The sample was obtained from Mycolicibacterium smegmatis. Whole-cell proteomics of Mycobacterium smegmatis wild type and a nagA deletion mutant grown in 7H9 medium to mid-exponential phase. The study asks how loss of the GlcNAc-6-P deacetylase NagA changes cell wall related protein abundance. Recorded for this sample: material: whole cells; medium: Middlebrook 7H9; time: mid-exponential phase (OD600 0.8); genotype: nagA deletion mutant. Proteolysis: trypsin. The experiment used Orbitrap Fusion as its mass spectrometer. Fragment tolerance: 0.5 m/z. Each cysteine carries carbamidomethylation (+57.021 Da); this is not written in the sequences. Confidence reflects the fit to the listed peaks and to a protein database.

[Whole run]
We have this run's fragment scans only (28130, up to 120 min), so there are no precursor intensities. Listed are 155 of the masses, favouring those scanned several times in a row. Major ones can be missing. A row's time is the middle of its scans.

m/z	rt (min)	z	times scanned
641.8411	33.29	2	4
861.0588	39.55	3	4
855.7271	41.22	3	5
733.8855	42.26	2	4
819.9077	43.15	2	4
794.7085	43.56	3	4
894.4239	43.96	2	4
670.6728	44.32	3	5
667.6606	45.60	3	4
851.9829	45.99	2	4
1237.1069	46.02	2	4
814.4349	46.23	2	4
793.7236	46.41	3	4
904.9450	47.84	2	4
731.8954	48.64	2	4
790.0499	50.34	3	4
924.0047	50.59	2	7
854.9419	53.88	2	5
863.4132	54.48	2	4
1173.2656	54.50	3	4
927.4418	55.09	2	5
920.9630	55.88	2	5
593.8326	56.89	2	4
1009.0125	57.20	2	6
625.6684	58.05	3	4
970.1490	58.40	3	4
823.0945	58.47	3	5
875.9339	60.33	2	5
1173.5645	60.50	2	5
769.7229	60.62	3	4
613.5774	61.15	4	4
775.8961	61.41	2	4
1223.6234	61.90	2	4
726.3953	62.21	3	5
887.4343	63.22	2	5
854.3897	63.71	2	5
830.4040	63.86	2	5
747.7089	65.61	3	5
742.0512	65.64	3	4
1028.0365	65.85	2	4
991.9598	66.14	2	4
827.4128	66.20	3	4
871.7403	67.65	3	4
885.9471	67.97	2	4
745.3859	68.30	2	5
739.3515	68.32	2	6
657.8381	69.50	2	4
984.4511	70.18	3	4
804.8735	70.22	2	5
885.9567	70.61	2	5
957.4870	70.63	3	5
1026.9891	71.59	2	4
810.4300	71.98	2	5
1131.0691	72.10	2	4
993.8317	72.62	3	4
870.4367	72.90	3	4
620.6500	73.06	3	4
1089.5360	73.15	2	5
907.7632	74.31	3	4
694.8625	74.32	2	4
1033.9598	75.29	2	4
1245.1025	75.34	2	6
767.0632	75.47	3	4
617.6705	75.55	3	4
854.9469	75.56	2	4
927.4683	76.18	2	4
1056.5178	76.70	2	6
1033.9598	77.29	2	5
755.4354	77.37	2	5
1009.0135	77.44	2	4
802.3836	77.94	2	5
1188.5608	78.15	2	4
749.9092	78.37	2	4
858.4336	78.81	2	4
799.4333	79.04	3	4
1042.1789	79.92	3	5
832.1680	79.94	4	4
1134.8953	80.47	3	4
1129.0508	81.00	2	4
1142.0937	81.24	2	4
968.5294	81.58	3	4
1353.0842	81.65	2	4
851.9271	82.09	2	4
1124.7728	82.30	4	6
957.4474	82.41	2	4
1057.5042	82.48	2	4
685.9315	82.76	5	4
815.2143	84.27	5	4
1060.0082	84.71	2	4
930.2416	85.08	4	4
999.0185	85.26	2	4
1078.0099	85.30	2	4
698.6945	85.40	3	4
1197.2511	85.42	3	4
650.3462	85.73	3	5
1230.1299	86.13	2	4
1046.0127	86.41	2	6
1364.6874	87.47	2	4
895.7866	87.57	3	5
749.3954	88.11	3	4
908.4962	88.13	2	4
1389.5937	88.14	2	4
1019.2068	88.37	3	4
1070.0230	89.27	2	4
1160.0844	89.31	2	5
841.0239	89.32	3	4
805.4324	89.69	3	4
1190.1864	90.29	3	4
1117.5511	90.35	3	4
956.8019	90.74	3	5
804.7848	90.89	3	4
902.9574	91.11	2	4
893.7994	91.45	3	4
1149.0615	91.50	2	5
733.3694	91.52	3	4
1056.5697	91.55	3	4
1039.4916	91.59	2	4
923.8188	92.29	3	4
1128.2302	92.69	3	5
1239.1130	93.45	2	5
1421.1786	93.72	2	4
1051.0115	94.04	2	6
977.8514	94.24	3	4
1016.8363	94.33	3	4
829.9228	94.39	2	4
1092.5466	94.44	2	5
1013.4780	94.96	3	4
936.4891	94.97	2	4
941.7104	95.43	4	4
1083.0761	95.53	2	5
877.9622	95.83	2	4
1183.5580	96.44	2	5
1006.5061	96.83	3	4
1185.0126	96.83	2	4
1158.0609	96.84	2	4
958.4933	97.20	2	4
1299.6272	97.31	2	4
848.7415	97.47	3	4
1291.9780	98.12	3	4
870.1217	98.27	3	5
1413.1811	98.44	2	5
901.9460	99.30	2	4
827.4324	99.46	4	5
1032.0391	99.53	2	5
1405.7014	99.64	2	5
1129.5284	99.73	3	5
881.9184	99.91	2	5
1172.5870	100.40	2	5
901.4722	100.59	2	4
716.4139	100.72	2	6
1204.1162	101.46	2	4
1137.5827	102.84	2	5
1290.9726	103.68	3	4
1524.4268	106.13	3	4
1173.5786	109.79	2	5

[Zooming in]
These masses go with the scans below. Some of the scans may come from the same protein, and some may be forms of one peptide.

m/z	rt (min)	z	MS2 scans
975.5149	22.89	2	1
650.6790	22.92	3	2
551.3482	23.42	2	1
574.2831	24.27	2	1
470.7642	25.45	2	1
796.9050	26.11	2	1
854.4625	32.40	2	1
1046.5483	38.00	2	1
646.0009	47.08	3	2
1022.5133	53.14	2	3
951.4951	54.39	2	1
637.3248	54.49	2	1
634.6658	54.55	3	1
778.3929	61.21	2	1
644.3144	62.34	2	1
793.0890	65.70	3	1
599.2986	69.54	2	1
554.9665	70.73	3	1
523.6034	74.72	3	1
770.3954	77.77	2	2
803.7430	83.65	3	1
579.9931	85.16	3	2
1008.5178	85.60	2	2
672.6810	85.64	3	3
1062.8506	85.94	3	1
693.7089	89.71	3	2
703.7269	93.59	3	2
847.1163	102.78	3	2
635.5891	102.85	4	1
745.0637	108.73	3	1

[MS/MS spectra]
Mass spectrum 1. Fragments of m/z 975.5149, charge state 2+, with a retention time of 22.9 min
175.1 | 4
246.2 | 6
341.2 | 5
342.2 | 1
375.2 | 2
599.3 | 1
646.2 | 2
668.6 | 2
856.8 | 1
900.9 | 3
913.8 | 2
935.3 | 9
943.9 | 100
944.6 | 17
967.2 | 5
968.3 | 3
Fragment ions:
- y1 +R, 175.1
- y2 +A, 246.2
- y3 +E, 375.2
- b3 +ALR, 341.2
Sequences that fit:
  ALRPLPVAHKEM(+15.99)SEEAR: 0.90
From: Lysine--tRNA ligase (lysS, A0R577)

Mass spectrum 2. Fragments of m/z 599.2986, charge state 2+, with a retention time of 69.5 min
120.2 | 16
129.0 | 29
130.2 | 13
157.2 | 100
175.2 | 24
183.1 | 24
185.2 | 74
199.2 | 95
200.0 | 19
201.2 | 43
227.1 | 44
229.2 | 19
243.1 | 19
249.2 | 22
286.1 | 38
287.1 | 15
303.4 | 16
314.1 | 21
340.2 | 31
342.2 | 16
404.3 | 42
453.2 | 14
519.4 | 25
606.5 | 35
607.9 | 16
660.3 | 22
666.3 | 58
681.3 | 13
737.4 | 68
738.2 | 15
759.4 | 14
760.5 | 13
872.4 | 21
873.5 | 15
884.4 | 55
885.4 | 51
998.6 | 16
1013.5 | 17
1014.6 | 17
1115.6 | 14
Fragment ions:
- y1 +R, 175.2
- y4 +AAS, 404.3
- y5 +D, 519.4
- y6 +F, 666.3
- y7 +A, 737.4
- y8 +F, 884.4
- y9 +E, 1013.5
- b2 +AL, 185.2
- b3 +E, 314.1
- a2, 157.2
- a3, 286.1
- imm. F, 120.2
- y7 isotope, 738.2
Sequences that fit:
  ALEFAFDAASR: 0.99
From: UspA domain protein (MSMEI_3854, I7G3Z3)

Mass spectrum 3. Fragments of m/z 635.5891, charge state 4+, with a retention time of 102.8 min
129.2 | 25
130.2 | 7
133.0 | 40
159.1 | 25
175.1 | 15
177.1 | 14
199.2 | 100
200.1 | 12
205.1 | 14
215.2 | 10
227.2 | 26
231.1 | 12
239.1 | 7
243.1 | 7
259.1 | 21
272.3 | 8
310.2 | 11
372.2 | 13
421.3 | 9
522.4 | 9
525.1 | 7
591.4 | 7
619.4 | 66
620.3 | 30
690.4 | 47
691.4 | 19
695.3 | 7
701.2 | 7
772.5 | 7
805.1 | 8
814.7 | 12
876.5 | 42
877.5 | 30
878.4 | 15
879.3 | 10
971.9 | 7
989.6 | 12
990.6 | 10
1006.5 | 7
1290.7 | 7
Fragment ions:
- y1 +R, 175.1
- y3 +FV, 421.3
- y4 +T, 522.4
- y5 +P, 619.4
- y5²⁺, 310.2
- y6 +A, 690.4
- y7 +W, 876.5
- y8 +L, 989.6
- y12²⁺, 695.3
- y16²⁺, 971.9
- b2 +LI, 227.2
- b4²⁺ +EE, 243.1
- y14-H2O²⁺, 805.1
- a2, 199.2
- imm. W, 159.1
- y5 isotope, 620.3
- y6 isotope, 691.4
- y7 isotope, 877.5
Sequences that fit:
  LIEELWEHTVGDKLWAPTFVR: 0.99
From: Lysine--tRNA ligase (lysS, A0R577)

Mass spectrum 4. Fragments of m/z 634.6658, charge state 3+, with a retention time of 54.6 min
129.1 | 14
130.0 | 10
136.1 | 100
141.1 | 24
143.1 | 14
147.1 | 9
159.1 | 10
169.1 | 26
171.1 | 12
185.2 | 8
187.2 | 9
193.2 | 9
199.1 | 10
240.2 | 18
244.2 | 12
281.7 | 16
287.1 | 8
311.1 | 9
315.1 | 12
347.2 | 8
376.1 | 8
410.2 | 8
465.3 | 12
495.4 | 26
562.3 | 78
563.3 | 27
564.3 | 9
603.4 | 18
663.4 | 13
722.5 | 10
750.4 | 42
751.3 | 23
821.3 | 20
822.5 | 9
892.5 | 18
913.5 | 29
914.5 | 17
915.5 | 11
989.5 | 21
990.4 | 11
Fragment ions:
- y1 +K, 147.1
- y4 +GCT, 465.3
- y5 +P, 562.3
- y5²⁺, 281.7
- y6 +T, 663.4
- y8 +AS, 821.3
- y9 +A, 892.5
- y10 +P, 989.5
- y10²⁺, 495.4
- b3²⁺ +KVI, 171.1
- b5 +VY, 603.4
- b7 +FY, 913.5
- y1-H2O, 129.1
- a6, 722.5
- y7 or b6, 750.4
- imm. Y, 136.1
- y5 isotope, 563.3
- y8 isotope, 822.5
- b7 isotope, 914.5
- y10 isotope, 990.4
Sequences that fit:
  KVIVYFYPAASTPGCTK: 0.99
From: thioredoxin-dependent peroxiredoxin (MSMEG_4753, A0R1H3)

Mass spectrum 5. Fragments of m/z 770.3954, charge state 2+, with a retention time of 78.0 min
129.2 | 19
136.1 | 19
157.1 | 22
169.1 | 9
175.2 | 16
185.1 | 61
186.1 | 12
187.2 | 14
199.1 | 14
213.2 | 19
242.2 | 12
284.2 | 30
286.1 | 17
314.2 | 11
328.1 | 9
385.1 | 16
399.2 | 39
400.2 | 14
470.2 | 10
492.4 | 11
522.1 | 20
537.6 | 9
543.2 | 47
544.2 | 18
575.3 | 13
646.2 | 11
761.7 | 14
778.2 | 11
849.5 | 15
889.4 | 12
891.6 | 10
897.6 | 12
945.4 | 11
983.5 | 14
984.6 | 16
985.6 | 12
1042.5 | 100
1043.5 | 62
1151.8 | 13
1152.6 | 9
Fragment ions:
- y1 +R, 175.2
- y5, 543.2
- y9, 945.4
- y10 +P, 1042.5
- b2 +AL, 185.1
- b3 +V, 284.2
- b4 +D, 399.2
- a5, 470.2
- a2 or y1-H2O, 157.1
- precursor-H2O²⁺, 761.7
- b4 isotope, 400.2
- y5 isotope, 544.2
- y10 isotope, 1043.5
Sequences that fit:
  ALVDVPGMVDPEAAR: 0.99
From: Transcriptional regulator-like protein (MSMEI_3798, I7GAS5)

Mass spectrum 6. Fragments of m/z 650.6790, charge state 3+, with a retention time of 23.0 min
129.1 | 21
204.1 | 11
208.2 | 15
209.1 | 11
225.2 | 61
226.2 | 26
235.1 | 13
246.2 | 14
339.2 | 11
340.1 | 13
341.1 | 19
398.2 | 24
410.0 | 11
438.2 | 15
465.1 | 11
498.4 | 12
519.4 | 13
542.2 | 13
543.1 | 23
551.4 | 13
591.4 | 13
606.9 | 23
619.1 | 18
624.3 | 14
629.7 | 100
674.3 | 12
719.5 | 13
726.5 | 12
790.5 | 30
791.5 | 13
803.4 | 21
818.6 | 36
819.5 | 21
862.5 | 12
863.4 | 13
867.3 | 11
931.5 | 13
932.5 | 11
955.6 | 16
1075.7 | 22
Fragment ions:
- y2 +AR, 246.2
- y5 +SEE, 591.4
- y7 +EM(+15.99), 867.3
- y8²⁺ +K, 498.4
- b4, 438.2
- b5 +L, 551.4
- b8 +PVA, 818.6
- b8²⁺, 410.0
- b9 +H, 955.6
- b11²⁺ +KE, 606.9
- b8 isotope, 819.5
Sequences that fit:
  ALRPLPVAHKEM(+15.99)SEEAR: 0.99
From: Lysine--tRNA ligase (lysS, A0R577)

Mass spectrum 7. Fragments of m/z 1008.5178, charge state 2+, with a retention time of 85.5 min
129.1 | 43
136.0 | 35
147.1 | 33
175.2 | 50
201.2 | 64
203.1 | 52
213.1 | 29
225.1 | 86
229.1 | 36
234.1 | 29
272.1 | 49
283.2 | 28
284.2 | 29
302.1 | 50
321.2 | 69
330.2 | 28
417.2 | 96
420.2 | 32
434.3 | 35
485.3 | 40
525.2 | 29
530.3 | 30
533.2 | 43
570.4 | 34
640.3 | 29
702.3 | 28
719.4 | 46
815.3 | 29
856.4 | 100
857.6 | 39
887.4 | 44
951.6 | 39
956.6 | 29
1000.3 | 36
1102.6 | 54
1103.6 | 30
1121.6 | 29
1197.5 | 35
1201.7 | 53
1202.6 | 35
Fragment ions:
- y1 +K, 147.1
- y2 +S, 234.1
- y3 +S, 321.2
- y4 +I, 434.3
- y5 +V, 533.2
- y7 +GE, 719.4
- y8 +H, 856.4
- y10 +FV, 1102.6
- y11 +V, 1201.7
- b2 +SD, 203.1
- b3 +V, 302.1
- b4 +D, 417.2
- b5 +L, 530.3
- b7 +GD, 702.3
- b8 +I, 815.3
- y1-H2O, 129.1
- b3-H2O, 284.2
- b12-H2O²⁺, 640.3
- a2, 175.2
- y8 isotope, 857.6
- y10 isotope, 1103.6
- y11 isotope, 1202.6
Sequences that fit:
  SDVDLGDIVFVHGEVISSK: 0.99
From: Lysine--tRNA ligase (lysS, A0R577)

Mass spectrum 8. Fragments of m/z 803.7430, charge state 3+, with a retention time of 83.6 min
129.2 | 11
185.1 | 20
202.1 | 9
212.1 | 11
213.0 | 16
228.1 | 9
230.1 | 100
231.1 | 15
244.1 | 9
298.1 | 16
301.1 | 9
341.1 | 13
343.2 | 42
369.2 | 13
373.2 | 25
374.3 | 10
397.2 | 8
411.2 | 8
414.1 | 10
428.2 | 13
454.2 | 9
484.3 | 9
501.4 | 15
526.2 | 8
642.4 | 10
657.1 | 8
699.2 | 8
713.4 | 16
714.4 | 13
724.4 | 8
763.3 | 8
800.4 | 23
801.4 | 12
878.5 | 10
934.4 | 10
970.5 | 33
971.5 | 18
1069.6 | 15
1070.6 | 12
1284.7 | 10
Fragment ions:
- y3 +PEK, 373.2
- y4 +K, 501.4
- y6 +PD, 713.4
- y7 +S, 800.4
- y9 +GI, 970.5
- y10 +V, 1069.6
- y12²⁺ +DV, 642.4
- y13²⁺ +L, 699.2
- y15²⁺ +AG, 763.3
- y18²⁺ +LND, 934.4
- b2 +DN, 230.1
- b3 +L, 343.2
- b4 +A, 414.1
- y1-H2O, 129.2
- y4-NH3, 484.3
- b2-H2O, 212.1
- b2-NH3, 213.0
- b4-NH3, 397.2
- b5-NH3, 526.2
- a2, 202.1
- y7 isotope, 801.4
- y9 isotope, 971.5
- y10 isotope, 1070.6
Sequences that fit:
  DNLAELNDAGLDVVGISPDKPEK: 0.99
From: thioredoxin-dependent peroxiredoxin (MSMEG_4753, A0R1H3)

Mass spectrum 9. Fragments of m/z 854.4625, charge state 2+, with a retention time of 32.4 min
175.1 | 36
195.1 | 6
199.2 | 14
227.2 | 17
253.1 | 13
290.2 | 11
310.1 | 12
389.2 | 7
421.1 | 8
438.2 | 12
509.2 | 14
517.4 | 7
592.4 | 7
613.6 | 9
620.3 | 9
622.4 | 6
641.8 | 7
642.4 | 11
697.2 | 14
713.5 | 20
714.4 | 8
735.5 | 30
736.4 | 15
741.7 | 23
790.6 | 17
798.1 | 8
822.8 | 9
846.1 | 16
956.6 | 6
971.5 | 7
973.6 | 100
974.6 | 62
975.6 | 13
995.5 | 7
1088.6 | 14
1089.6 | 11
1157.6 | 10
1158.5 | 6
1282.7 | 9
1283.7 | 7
Fragment ions:
- y1 +R, 175.1
- y2 +D, 290.2
- y3 +V, 389.2
- y4 +K, 517.4
- y6 +PV, 713.5
- y8 +PY, 973.6
- y9 +D, 1088.6
- y10²⁺ +H, 613.6
- y11 +G, 1282.7
- y11²⁺, 641.8
- y13²⁺ +AQ, 741.7
- y14²⁺ +L, 798.1
- b2 +LL, 227.2
- b6, 620.3
- b7 +D, 735.5
- b9 +PY, 995.5
- y8-NH3, 956.6
- a2, 199.2
- a6, 592.4
- y6 isotope, 714.4
- b7 isotope, 736.4
- y8 isotope, 974.6
- y9 isotope, 1089.6
- y11 isotope, 1283.7
Sequences that fit:
  LLAQGHDPYPVKVDR: 0.99
From: Lysine--tRNA ligase (lysS, A0R577)

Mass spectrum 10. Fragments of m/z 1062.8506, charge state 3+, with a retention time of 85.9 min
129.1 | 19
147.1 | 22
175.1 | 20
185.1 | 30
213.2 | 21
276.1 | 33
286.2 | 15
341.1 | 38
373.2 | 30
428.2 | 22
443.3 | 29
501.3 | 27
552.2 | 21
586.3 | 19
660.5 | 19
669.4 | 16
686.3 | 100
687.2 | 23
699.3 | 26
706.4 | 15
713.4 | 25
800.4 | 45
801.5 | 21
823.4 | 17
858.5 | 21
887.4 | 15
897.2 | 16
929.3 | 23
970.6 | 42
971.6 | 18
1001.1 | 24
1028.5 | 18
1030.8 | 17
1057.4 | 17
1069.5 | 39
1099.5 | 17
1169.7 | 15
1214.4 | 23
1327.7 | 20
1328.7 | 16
Against scan 8, this peptide measures about 777.32 Da heavier. Shared peaks include scan 8's y3, y4, y6, y7, y9 and y10.
Fragment ions:
- y1 +K, 147.1
- y2 +E, 276.1
- y3 +P, 373.2
- y4 +K, 501.3
- y6 +PD, 713.4
- y7 +S, 800.4
- y9 +GI, 970.6
- y10 +V, 1069.5
- y1-H2O, 129.1
- b15-H2O²⁺, 858.5
- b18-H2O²⁺, 1001.1
- y7 isotope, 801.5
- y9 isotope, 971.6
Sequences that fit:
  QACDFRDNLAELNDAGLDVVGISPDKPEK: 0.90
From: thioredoxin-dependent peroxiredoxin (MSMEG_4753, A0R1H3)

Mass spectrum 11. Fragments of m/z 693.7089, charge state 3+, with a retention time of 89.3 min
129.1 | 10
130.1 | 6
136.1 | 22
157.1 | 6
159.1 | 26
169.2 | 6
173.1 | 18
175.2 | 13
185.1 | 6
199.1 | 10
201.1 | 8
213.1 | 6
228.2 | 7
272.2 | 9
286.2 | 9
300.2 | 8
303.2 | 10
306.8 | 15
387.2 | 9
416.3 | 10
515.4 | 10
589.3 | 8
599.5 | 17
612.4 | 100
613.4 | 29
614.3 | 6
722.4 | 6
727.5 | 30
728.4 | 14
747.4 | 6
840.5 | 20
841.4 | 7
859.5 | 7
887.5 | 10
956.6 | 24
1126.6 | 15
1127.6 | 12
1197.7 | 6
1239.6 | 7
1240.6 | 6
Fragment ions:
- y1 +R, 175.2
- y2 +Q, 303.2
- y3 +I, 416.3
- y4 +V, 515.4
- y5 +P, 612.4
- y5²⁺, 306.8
- y6 +D, 727.5
- y7 +I, 840.5
- b5, 589.3
- b7 +TG, 747.4
- b10 +YSE, 1126.6
- b11 +L, 1239.6
- y1-H2O, 157.1
- y2-NH3, 286.2
- b3-H2O, 387.2
- imm. Y, 136.1
- y5 isotope, 613.4
- y6 isotope, 728.4
- y7 isotope, 841.4
- b10 isotope, 1127.6
- b11 isotope, 1240.6
Sequences that fit:
  KFELATGYSELIDPVIQR: 0.99
From: Lysine--tRNA ligase (lysS, A0R577)

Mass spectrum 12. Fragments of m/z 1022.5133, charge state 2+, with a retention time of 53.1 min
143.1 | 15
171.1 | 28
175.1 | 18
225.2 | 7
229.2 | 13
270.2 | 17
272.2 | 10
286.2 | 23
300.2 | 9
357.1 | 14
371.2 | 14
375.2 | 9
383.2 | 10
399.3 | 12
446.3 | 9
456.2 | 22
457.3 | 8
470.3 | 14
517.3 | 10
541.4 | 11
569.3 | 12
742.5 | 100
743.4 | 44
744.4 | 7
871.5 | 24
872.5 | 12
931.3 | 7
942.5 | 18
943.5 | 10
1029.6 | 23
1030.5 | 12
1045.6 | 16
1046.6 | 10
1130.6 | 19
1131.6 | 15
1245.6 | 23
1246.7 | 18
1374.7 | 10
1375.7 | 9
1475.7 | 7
Fragment ions:
- y1 +R, 175.1
- y3 +TV, 375.2
- y4 +A, 446.3
- y5 +A, 517.3
- y8 +PGA, 742.5
- y9 +E, 871.5
- y10 +A, 942.5
- y11 +S, 1029.6
- y12 +T, 1130.6
- y13 +D, 1245.6
- y14 +E, 1374.7
- y15 +T, 1475.7
- b2 +AV, 171.1
- b3 +V, 270.2
- b4 +E, 399.3
- b5 +G, 456.2
- b6 +I, 569.3
- a2, 143.1
- a4, 371.2
- a6, 541.4
- b5 isotope, 457.3
- y8 isotope, 743.4
- y9 isotope, 872.5
- y10 isotope, 943.5
- y11 isotope, 1030.5
- y12 isotope, 1131.6
- y13 isotope, 1246.7
- y14 isotope, 1375.7
Sequences that fit:
  AVVEGITEDTSAEPGAAATVR: 0.99
From: Transcriptional regulator-like protein (MSMEI_3798, I7GAS5)

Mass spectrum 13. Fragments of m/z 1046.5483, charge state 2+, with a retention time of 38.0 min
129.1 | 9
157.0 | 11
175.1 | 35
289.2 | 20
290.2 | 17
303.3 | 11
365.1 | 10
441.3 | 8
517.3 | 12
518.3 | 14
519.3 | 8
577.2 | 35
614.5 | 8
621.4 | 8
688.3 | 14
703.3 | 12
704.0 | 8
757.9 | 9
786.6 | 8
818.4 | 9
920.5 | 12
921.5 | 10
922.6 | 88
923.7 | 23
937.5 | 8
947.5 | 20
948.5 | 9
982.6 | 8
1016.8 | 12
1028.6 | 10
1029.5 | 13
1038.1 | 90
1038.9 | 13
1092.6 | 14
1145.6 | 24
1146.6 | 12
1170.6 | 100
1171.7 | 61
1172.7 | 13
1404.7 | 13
Fragment ions:
- y1 +R, 175.1
- y12, 1145.6
- b3 +RAH, 365.1
- b5 +PD, 577.2
- b9, 947.5
- y1-H2O, 157.0
- a1, 129.1
- b9 isotope, 948.5
- y12 isotope, 1146.6
Sequences that fit:
  RAHPDLAADTATGQIVGVSGR: 0.90
From: Lysine--tRNA ligase (lysS, A0R577)

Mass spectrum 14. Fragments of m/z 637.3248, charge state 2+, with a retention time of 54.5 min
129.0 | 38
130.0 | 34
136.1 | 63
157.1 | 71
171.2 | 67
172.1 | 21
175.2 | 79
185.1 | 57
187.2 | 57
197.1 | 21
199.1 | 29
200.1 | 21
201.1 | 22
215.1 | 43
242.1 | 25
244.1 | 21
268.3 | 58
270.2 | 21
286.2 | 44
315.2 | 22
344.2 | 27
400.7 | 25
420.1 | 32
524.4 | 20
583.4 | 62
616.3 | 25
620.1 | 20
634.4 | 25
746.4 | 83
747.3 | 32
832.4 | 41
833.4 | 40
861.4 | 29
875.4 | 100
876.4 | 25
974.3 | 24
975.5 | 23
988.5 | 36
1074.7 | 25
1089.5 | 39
Fragment ions:
- y1 +R, 175.2
- y4 +SAS, 420.1
- y5 +Y, 583.4
- y6 +Y, 746.4
- y7 +E, 875.4
- y8 +L, 988.5
- y9 +T, 1089.5
- b2 +AL, 185.1
- b3 +T, 286.2
- y2-H2O, 244.1
- y3-H2O, 315.2
- b3-H2O, 268.3
- a2 or y1-H2O, 157.1
- imm. Y, 136.1
- y6 isotope, 747.3
- y7 isotope, 876.4
Sequences that fit:
  ALTLEYYSASR: 0.99
From: Transcriptional regulator-like protein (MSMEI_3798, I7GAS5)

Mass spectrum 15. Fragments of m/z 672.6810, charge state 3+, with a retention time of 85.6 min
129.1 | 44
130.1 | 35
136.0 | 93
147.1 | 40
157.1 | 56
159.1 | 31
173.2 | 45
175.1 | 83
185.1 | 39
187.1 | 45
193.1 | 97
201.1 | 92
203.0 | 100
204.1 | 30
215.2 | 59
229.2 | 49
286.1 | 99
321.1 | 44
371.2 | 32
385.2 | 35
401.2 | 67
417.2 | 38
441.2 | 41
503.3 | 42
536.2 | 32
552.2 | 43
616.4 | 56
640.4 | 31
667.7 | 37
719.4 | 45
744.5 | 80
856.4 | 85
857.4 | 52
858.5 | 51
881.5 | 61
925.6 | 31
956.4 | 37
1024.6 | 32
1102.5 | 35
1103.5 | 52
Same neutral mass as scan 7, at another charge and at about the same time. The peaks in common include scan 7's b2, b4, y1, y3, y7, y8 and y10.
Fragment ions:
- y1 +K, 147.1
- y3 +SS, 321.1
- y7, 719.4
- y8 +H, 856.4
- y10 +FV, 1102.5
- y10²⁺, 552.2
- b2 +SD, 203.0
- b4 +VD, 417.2
- y1-H2O, 129.1
- a2, 175.1
- y8 isotope, 857.4
Sequences that fit:
  SDVDLGDIVFVHGEVISSK: 0.90
From: Lysine--tRNA ligase (lysS, A0R577)

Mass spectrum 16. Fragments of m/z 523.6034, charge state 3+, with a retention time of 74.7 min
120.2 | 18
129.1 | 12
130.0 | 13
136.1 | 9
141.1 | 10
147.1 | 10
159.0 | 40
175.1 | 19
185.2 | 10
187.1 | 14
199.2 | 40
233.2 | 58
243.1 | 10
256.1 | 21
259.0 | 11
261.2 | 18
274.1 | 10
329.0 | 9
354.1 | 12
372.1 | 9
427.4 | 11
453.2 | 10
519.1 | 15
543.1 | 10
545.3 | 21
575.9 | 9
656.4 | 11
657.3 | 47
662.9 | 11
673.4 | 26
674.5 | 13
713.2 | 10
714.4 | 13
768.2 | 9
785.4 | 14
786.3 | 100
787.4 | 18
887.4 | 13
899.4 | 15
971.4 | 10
Fragment ions:
- y1 +K, 147.1
- y5, 519.1
- y6 +H, 656.4
- y6²⁺, 329.0
- y7 +E, 785.4
- y8 +W, 971.4
- y9²⁺ +L, 543.1
- y1-H2O, 129.1
- y1-NH3, 130.0
- a2, 199.2
- imm. W, 159.0
Sequences that fit:
  LIEELWEHTVGDK: 0.99
From: Lysine--tRNA ligase (lysS, A0R577)

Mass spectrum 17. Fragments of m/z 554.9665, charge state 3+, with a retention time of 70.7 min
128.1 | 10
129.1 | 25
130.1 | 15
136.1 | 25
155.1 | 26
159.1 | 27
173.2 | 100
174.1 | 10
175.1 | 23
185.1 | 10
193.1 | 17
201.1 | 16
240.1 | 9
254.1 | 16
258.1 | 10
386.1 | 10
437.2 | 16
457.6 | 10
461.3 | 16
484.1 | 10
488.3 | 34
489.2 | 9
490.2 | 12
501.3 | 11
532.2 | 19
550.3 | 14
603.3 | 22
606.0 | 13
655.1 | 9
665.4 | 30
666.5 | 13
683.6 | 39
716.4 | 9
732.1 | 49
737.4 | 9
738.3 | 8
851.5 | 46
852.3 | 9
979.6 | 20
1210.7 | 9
Fragment ions:
- y1 +R, 175.1
- y3 +YV, 437.2
- y4 +L, 550.3
- y5 +D, 665.4
- y6 +W, 851.5
- y7 +K, 979.6
- y7²⁺, 490.2
- y10²⁺ +VTE, 655.1
- y11²⁺ +G, 683.6
- y12²⁺ +P, 732.1
- y12³⁺, 488.3
- b2 +SI, 201.1
- y4-H2O, 532.2
- a2, 173.2
- imm. Y, 136.1
- imm. W, 159.1
- y5 isotope, 666.5
- y6 isotope, 852.3
Sequences that fit:
  SIPGVTEKWDLYVR: 0.99
From: Lysine--tRNA ligase (lysS, A0R577)

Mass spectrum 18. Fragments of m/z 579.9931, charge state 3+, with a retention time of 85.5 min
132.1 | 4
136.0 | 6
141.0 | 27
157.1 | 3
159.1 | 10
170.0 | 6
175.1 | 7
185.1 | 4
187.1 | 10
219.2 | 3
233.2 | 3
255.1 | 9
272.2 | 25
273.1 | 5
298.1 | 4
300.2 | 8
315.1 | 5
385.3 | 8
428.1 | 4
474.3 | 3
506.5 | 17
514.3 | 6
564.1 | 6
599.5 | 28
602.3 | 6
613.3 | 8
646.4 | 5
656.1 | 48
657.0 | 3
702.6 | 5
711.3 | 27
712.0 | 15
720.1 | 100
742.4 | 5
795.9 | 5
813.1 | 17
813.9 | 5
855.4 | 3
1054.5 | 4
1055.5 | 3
Fragment ions:
- y1 +R, 175.1
- y2 +P, 272.2
- y3 +I, 385.3
- y4 +E, 514.3
- y6 +EV, 742.4
- y7 +L, 855.4
- y8²⁺ +R, 506.5
- y9²⁺ +D, 564.1
- y10²⁺ +A, 599.5
- y11²⁺ +I, 656.1
- y12²⁺ +Q, 720.1
- y13²⁺ +W, 813.1
- b2 +LW, 300.2
- y1-H2O, 157.1
- y2-NH3, 255.1
- y5 or b10²⁺, 613.3
- y12-H2O²⁺ or y12-NH3²⁺, 711.3
- imm. W, 159.1
Sequences that fit:
  LWQIADRLEVEIPR: 0.99
From: Lysine--tRNA ligase (lysS, A0R577)

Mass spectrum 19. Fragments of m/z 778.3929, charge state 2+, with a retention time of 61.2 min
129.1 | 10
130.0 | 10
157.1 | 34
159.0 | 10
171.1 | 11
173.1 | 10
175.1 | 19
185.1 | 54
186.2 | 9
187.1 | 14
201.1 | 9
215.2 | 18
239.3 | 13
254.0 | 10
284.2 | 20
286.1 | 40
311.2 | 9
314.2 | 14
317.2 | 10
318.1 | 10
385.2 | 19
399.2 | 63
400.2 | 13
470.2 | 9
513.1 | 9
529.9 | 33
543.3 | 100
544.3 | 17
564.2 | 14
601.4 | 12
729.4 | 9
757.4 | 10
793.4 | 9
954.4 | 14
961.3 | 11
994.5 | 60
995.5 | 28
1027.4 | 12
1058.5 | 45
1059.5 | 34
Compared with scan 5, this peptide measures about 16.00 Da heavier. The peaks in common include scan 5's b2, b3, b4, y1 and y5. Shifted by that mass: scan 5's y9 to 961.3, y10 to 1058.5.
Fragment ions:
- y1 +R, 175.1
- y3 +AA, 317.2
- y5 +PE, 543.3
- y7 +VD, 757.4
- y9 +GM(+15.99), 961.3
- y10 +P, 1058.5
- y10²⁺, 529.9
- b2 +AL, 185.1
- b3 +V, 284.2
- b4 +D, 399.2
- a2 or y1-H2O, 157.1
- b4 isotope, 400.2
- y5 isotope, 544.3
- y10 isotope, 1059.5
Sequences that fit:
  ALVDVPGM(+15.99)VDPEAAR: 0.99
From: Transcriptional regulator-like protein (MSMEI_3798, I7GAS5)

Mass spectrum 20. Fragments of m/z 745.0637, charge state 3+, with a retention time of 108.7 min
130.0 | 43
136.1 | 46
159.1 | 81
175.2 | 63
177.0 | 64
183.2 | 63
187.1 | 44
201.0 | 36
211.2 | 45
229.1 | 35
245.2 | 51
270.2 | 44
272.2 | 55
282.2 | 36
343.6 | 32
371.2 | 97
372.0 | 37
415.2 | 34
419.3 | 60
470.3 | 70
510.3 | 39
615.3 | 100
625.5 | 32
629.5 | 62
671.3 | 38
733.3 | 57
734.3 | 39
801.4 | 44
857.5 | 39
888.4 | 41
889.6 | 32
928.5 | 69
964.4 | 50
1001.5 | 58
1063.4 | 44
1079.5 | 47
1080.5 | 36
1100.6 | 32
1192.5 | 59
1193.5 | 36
Fragment ions:
- y1 +R, 175.2
- y2 +P, 272.2
- y5 +SQQ, 615.3
- y6 +W, 801.4
- y7 +Y, 964.4
- y8 +D, 1079.5
- y9 +L, 1192.5
- b4, 419.3
- b6 +PL, 629.5
- b8 +ID, 857.5
- b9 +A, 928.5
- y4-H2O, 510.3
- imm. Y, 136.1
- imm. W, 159.1
- y8 isotope, 1080.5
- y9 isotope, 1193.5
Sequences that fit:
  HAPLPLIDAILDYWSQQPR: 0.99
From: NAD dependent epimerase/dehydratase family protein (MSMEG_4034, A0QZI2)

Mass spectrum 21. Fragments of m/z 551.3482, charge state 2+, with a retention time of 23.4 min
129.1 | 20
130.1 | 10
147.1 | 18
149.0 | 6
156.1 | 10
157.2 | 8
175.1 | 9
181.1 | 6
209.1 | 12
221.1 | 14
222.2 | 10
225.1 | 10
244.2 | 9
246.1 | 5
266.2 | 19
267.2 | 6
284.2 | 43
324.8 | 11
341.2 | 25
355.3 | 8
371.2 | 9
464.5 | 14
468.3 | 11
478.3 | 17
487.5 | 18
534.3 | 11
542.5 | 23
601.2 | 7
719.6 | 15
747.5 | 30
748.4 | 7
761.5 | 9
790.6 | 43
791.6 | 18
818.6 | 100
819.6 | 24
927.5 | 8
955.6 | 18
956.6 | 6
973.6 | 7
Fragment ions:
- y1 +K, 147.1
- y2 +H, 284.2
- y3 +A, 355.3
- y7, 761.5
- b3 +ALR, 341.2
- b6²⁺ +PLP, 324.8
- b7 +V, 747.5
- b8 +A, 818.6
- b9 +H, 955.6
- y1-H2O, 129.1
- y2-H2O, 266.2
- a7, 719.6
- a8, 790.6
- a9, 927.5
- y5-NH3 or b5-NH3, 534.3
- precursor-H2O²⁺, 542.5
- b7 isotope, 748.4
- b8 isotope, 819.6
- b9 isotope, 956.6
Sequences that fit:
  ALRPLPVAHK: 0.99
From: Lysine--tRNA ligase (lysS, A0R577)

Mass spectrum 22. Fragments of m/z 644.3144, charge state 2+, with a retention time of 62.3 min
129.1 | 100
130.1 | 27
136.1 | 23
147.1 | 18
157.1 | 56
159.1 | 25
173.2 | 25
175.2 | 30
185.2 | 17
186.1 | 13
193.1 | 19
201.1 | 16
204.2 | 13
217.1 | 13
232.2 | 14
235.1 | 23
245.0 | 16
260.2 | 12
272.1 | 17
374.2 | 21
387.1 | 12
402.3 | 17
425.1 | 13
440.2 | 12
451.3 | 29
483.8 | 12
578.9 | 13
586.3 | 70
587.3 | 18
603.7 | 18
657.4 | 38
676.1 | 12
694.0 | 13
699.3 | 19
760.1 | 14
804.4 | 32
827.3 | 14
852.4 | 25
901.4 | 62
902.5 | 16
Fragment ions:
- y1 +K, 147.1
- y2 +L, 260.2
- y4 +GG, 374.2
- y6 +PD, 586.3
- y7 +A, 657.4
- y8 +F, 804.4
- y9 +P, 901.4
- y9²⁺, 451.3
- b2 +GV, 157.1
- b3 +D, 272.1
- b4 +D, 387.1
- a2, 129.1
- y6 isotope, 587.3
- y9 isotope, 902.5
Sequences that fit:
  GVDDPFAPDGGLK: 0.99
From: Phosphogluconate dehydratase (edd, A0QP89)

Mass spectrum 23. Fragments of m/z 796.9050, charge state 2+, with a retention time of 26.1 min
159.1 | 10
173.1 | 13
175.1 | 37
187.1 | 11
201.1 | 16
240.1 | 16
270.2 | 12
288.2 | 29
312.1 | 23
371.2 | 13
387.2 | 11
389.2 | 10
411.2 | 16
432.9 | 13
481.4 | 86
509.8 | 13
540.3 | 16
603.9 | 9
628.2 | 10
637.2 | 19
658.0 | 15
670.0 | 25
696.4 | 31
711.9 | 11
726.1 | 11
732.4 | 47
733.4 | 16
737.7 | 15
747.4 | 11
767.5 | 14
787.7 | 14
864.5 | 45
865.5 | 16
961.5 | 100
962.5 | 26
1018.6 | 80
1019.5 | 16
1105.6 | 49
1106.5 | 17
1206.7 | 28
Fragment ions:
- y1 +R, 175.1
- y2 +H, 312.1
- y3 +V, 411.2
- y4 +E, 540.3
- y6 +GV, 696.4
- y7 +A, 767.5
- y8 +P, 864.5
- y8²⁺, 432.9
- y9 +P, 961.5
- y9²⁺, 481.4
- y10 +G, 1018.6
- y10²⁺, 509.8
- y11 +S, 1105.6
- y12 +T, 1206.7
- y12²⁺, 603.9
- y15²⁺ +TGE, 747.4
- b2 +VT, 201.1
- b4 +GE, 387.2
- b3-H2O, 240.1
- a2, 173.1
- y8 isotope, 865.5
- y9 isotope, 962.5
- y10 isotope, 1019.5
- y11 isotope, 1106.5
Sequences that fit:
  VTGETSGPPAGVEVHR: 0.99
From: Acetyltransferase, GNAT family (MSMEI_0973, I7FF19)

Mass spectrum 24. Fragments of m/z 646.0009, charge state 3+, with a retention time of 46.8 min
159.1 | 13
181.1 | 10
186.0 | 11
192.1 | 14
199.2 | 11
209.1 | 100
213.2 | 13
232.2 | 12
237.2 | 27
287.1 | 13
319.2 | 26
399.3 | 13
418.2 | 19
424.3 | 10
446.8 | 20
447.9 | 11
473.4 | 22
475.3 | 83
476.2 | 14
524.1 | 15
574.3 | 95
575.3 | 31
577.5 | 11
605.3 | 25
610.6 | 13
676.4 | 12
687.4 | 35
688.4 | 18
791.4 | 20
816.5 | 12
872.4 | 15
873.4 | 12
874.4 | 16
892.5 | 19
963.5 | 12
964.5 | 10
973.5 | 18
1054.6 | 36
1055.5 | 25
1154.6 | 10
Fragment ions:
- y2 +GR, 232.2
- y3 +S, 319.2
- y4 +V, 418.2
- y5 +G, 475.3
- y6 +V, 574.3
- y7 +I, 687.4
- y9 +GQ, 872.4
- y10 +T, 973.5
- b2 +AH, 209.1
- b6, 605.3
- b7 +A, 676.4
- b8 +D, 791.4
- b9 +T, 892.5
- b9²⁺, 446.8
- b10 +A, 963.5
- b9-H2O, 874.4
- b10-H2O²⁺, 473.4
- a2, 181.1
- y5 isotope, 476.2
- y6 isotope, 575.3
- y7 isotope, 688.4
Sequences that fit:
  AHPDLAADTATGQIVGVSGR: 0.99
From: Lysine--tRNA ligase (lysS, A0R577)

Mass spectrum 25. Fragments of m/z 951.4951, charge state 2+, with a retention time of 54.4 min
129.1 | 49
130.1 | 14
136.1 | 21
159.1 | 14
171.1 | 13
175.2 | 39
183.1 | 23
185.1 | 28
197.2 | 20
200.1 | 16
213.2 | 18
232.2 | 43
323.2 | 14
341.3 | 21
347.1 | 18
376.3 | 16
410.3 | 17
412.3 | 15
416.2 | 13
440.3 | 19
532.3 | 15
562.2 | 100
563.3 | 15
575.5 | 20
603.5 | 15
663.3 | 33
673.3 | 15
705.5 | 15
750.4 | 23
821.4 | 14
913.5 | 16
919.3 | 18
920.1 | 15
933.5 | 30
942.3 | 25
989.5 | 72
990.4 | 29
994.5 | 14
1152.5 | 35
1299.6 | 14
The same neutral mass as scan 4, at another charge and at about the same time. Shared peaks include scan 4's b5, b7, y5, y6, y8 and y10.
Fragment ions:
- y5, 562.2
- y6 +T, 663.3
- y8 +AS, 821.4
- y10 +PA, 989.5
- y11 +Y, 1152.5
- y12 +F, 1299.6
- b3 +KVI, 341.3
- b4 +V, 440.3
- b5 +Y, 603.5
- b7 +FY, 913.5
- y1-H2O, 129.1
- b3-H2O, 323.2
- a2, 200.1
- a4, 412.3
- b6 or y7, 750.4
- precursor-H2O²⁺, 942.3
- imm. Y, 136.1
- y5 isotope, 563.3
- y10 isotope, 990.4
Sequences that fit:
  KVIVYFYPAASTPGCTK: 0.99
From: thioredoxin-dependent peroxiredoxin (MSMEG_4753, A0R1H3)

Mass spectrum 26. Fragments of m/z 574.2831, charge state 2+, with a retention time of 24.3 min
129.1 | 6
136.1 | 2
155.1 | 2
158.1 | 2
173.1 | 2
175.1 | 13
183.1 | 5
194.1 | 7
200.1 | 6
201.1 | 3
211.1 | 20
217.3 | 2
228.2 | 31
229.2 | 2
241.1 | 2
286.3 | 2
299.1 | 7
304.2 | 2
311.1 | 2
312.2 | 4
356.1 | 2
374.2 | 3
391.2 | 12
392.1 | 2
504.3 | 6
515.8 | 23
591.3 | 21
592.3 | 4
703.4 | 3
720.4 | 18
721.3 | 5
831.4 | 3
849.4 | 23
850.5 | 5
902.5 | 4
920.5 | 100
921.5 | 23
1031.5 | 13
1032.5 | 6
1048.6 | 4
Fragment ions:
- y1 +R, 175.1
- y2 +E, 304.2
- y3 +S, 391.2
- y4 +L, 504.3
- y5 +S, 591.3
- y6 +E, 720.4
- y7 +E, 849.4
- y8 +A, 920.5
- y9 +Q, 1048.6
- b2 +VQ, 228.2
- b3 +A, 299.1
- y1-NH3, 158.1
- y2-H2O, 286.3
- y3-NH3, 374.2
- y6-NH3, 703.4
- y7-H2O, 831.4
- y8-H2O, 902.5
- y9-NH3, 1031.5
- y9-H2O²⁺, 515.8
- b2-NH3, 211.1
- a2, 200.1
- y3 isotope, 392.1
- y5 isotope, 592.3
- y6 isotope, 721.3
- y7 isotope, 850.5
- y8 isotope, 921.5
- y9-NH3 isotope, 1032.5
Sequences that fit:
  VQAEESLSER: 0.99
From: UspA domain protein (MSMEI_3854, I7G3Z3)

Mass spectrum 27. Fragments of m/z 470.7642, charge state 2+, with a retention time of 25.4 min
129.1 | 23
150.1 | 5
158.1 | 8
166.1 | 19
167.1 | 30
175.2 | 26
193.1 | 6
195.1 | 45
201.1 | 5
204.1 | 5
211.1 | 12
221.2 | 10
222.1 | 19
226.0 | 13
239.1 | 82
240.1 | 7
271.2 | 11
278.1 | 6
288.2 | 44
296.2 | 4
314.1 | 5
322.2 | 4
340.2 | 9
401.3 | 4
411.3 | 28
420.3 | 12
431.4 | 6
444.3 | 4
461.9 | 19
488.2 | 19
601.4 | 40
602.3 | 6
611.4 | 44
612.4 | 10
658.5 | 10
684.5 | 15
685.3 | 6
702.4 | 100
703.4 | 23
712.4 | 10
Fragment ions:
- y1 +R, 175.2
- y2 +L, 288.2
- y4 +AE, 488.2
- y5 +L, 601.4
- y6 +T, 702.4
- y7²⁺ +H, 420.3
- b2 +TH, 239.1
- b3 +T, 340.2
- y1-NH3, 158.1
- y2-NH3, 271.2
- y6-H2O, 684.5
- b2-H2O, 221.2
- b2-NH3, 222.1
- b3-H2O, 322.2
- a2, 211.1
- precursor-H2O²⁺, 461.9
- y5 isotope, 602.3
- y6 isotope, 703.4
Sequences that fit:
  THTLAELR: 0.99
From: Lysine--tRNA ligase (lysS, A0R577)

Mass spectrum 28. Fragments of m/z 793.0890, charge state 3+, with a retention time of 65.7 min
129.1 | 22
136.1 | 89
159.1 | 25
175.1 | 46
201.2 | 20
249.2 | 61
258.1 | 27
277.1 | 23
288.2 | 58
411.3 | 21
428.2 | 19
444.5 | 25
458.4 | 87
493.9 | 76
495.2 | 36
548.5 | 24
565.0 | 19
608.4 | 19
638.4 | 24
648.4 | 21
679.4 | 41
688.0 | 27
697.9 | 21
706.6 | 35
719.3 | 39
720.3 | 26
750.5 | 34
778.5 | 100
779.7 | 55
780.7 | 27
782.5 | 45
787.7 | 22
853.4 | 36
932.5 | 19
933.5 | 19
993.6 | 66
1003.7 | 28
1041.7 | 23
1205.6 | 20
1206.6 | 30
Fragment ions:
- y1 +R, 175.1
- y4 +PGV, 428.2
- y6 +GY, 648.4
- y7 +A, 719.3
- y9 +NV, 932.5
- y10 +A, 1003.7
- y12 +SD, 1205.6
- b5, 495.2
- b6 +L, 608.4
- b7 +A, 679.4
- b8 +V, 778.5
- b9²⁺ +H, 458.4
- b10²⁺ +A, 493.9
- b13²⁺ +WSD, 688.0
- y4-NH3, 411.3
- a1, 129.1
- a8, 750.5
- imm. Y, 136.1
- imm. W, 159.1
- b8 isotope, 779.7
Sequences that fit:
  RGAPLLAVHAWSDANVAGYPGVR: 0.99
From: UspA domain protein (MSMEI_3854, I7G3Z3)

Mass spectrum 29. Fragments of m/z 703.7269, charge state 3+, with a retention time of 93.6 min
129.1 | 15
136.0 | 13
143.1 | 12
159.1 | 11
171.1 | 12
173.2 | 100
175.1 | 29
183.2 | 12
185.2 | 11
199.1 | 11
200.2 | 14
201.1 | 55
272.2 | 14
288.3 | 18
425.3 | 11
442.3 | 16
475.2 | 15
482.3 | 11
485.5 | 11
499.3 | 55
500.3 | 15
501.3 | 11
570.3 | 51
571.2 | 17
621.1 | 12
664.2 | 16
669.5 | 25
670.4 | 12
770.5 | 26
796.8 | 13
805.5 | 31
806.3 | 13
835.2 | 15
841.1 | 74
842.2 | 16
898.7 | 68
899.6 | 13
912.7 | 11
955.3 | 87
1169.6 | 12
Fragment ions:
- y1 +R, 175.1
- y2 +L, 288.3
- y4 +PG, 442.3
- y5 +G, 499.3
- y6 +A, 570.3
- y7 +V, 669.5
- y13²⁺, 664.2
- y16²⁺ +GLL, 805.5
- y17²⁺ +A, 841.1
- y18²⁺ +D, 898.7
- y19²⁺ +L, 955.3
- b2 +SL, 201.1
- b11, 1169.6
- y4-NH3, 425.3
- b2-H2O, 183.2
- a2 or y3²⁺, 173.2
- b5-H2O or y5-NH3, 482.3
- y8 or b15²⁺, 770.5
- y6 isotope, 571.2
Sequences that fit:
  SLLDAGLLRDDVATVAGPGLR: 0.99
From: Phosphogluconate dehydratase (edd, A0QP89)

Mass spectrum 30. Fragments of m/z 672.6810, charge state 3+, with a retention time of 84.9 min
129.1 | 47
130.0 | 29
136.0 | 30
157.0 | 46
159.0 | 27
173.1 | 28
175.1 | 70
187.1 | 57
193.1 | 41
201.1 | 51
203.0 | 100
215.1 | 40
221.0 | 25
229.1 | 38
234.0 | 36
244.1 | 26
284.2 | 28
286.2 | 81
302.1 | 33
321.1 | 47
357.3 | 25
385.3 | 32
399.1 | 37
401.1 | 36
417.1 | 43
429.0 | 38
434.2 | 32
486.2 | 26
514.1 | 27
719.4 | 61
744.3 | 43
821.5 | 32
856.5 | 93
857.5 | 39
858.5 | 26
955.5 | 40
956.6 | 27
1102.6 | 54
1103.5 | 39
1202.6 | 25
The same precursor as scan 15. Shared peaks include that scan's b2, b4, y3, y7, y8 and y10.
Fragment ions:
- y2 +SK, 234.0
- y3 +S, 321.1
- y4 +I, 434.2
- y7 +GEV, 719.4
- y8 +H, 856.5
- y9 +V, 955.5
- y10 +F, 1102.6
- y14²⁺, 744.3
- b2 +SD, 203.0
- b3 +V, 302.1
- b4 +D, 417.1
- y1-H2O, 129.1
- b3-H2O, 284.2
- b4-H2O, 399.1
- a2, 175.1
- y8 isotope, 857.5
- y9 isotope, 956.6
- y10 isotope, 1103.5
Sequences that fit:
  SDVDLGDIVFVHGEVISSK: 0.99
From: Lysine--tRNA ligase (lysS, A0R577)

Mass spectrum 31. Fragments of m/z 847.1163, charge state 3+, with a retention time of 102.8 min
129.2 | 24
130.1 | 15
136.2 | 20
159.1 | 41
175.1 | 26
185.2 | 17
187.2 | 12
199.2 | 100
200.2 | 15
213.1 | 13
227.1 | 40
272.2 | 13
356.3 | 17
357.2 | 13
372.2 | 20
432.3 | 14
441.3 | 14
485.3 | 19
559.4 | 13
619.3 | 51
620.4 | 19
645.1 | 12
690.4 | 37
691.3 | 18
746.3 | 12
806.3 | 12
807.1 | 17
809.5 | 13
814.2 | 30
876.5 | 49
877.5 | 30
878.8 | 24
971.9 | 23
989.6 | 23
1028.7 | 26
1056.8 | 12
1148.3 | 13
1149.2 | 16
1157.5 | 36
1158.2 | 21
The same neutral mass as scan 3, in a different charge state and at about the same time. Shared peaks include that scan's b2, y1, y5, y6, y7, y8 and y16²⁺.
Fragment ions:
- y1 +R, 175.1
- y5, 619.3
- y6 +A, 690.4
- y7 +W, 876.5
- y8 +L, 989.6
- y9²⁺ +K, 559.4
- y14²⁺, 814.2
- y15²⁺ +E, 878.8
- y16²⁺ +W, 971.9
- y19²⁺ +EEL, 1157.5
- y20³⁺ +I, 809.5
- b2 +LI, 227.1
- b3 +E, 356.3
- b4 +E, 485.3
- y19-H2O²⁺, 1148.3
- a2, 199.2
- imm. W, 159.1
- y5 isotope, 620.4
- y6 isotope, 691.3
- y7 isotope, 877.5
Sequences that fit:
  LIEELWEHTVGDKLWAPTFVR: 0.99
From: Lysine--tRNA ligase (lysS, A0R577)

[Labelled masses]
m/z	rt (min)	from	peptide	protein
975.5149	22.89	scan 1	ALRPLPVAHKEM(+15.99)SEEAR	lysS
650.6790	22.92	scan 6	ALRPLPVAHKEM(+15.99)SEEAR	lysS
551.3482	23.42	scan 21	ALRPLPVAHK	lysS
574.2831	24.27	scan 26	VQAEESLSER	UspA domain protein (I7G3Z3)
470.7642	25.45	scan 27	THTLAELR	lysS
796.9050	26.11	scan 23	VTGETSGPPAGVEVHR	Acetyltransferase, GNAT family (I7FF19)
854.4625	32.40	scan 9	LLAQGHDPYPVKVDR	lysS
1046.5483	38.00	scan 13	RAHPDLAADTATGQIVGVSGR	lysS
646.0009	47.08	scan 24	AHPDLAADTATGQIVGVSGR	lysS
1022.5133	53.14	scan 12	AVVEGITEDTSAEPGAAATVR	Transcriptional regulator-like protein (I7GAS5)
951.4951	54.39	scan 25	KVIVYFYPAASTPGCTK	thioredoxin-dependent peroxiredoxin (A0R1H3)
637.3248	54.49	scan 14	ALTLEYYSASR	Transcriptional regulator-like protein (I7GAS5)
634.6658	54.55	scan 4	KVIVYFYPAASTPGCTK	thioredoxin-dependent peroxiredoxin (A0R1H3)
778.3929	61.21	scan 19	ALVDVPGM(+15.99)VDPEAAR	Transcriptional regulator-like protein (I7GAS5)
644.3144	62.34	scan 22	GVDDPFAPDGGLK	edd
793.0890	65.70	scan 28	RGAPLLAVHAWSDANVAGYPGVR	UspA domain protein (I7G3Z3)
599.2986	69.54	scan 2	ALEFAFDAASR	UspA domain protein (I7G3Z3)
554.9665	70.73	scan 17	SIPGVTEKWDLYVR	lysS
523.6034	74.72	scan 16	LIEELWEHTVGDK	lysS
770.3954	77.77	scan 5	ALVDVPGMVDPEAAR	Transcriptional regulator-like protein (I7GAS5)
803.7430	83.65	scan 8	DNLAELNDAGLDVVGISPDKPEK	thioredoxin-dependent peroxiredoxin (A0R1H3)
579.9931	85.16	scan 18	LWQIADRLEVEIPR	lysS
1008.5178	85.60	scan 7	SDVDLGDIVFVHGEVISSK	lysS
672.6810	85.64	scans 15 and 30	SDVDLGDIVFVHGEVISSK	lysS
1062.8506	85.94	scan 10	QACDFRDNLAELNDAGLDVVGISPDKPEK	thioredoxin-dependent peroxiredoxin (A0R1H3)
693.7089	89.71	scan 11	KFELATGYSELIDPVIQR	lysS
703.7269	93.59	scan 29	SLLDAGLLRDDVATVAGPGLR	edd
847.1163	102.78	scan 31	LIEELWEHTVGDKLWAPTFVR	lysS
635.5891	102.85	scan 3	LIEELWEHTVGDKLWAPTFVR	lysS
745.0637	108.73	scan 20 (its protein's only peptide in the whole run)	HAPLPLIDAILDYWSQQPR	NAD dependent epimerase/dehydratase family protein (A0QZI2) (rests on one peptide)

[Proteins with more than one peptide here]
- Scans 1, 3, 6, 7, 9, 11, 13, 15, 16, 17, 18, 21, 24, 27, 30 and 31: 12 peptides of Lysine--tRNA ligase (lysS, A0R577). These scans cover residues 30-73, 115-133, 150-166, 351-364, 373-393 and 408-439 of its 507 residues.
- Scans 2, 26 and 28: 3 peptides of UspA domain protein (MSMEI_3854, I7G3Z3). These scans cover residues 177-210 and 216-225 of its 296 residues.
- Scans 4, 8, 10 and 25: 3 peptides of thioredoxin-dependent peroxiredoxin (MSMEG_4753, A0R1H3). These scans cover residues 35-80 of its 157 residues.
- Scans 5, 12, 14 and 19: 3 peptides of Transcriptional regulator-like protein (MSMEI_3798, I7GAS5). These scans cover residues 98-112, 127-147 and 155-165 of its 318 residues.
- Scans 22 and 29: 2 peptides of Phosphogluconate dehydratase (edd, A0QP89). These scans cover residues 362-382 and 412-424 of its 609 residues.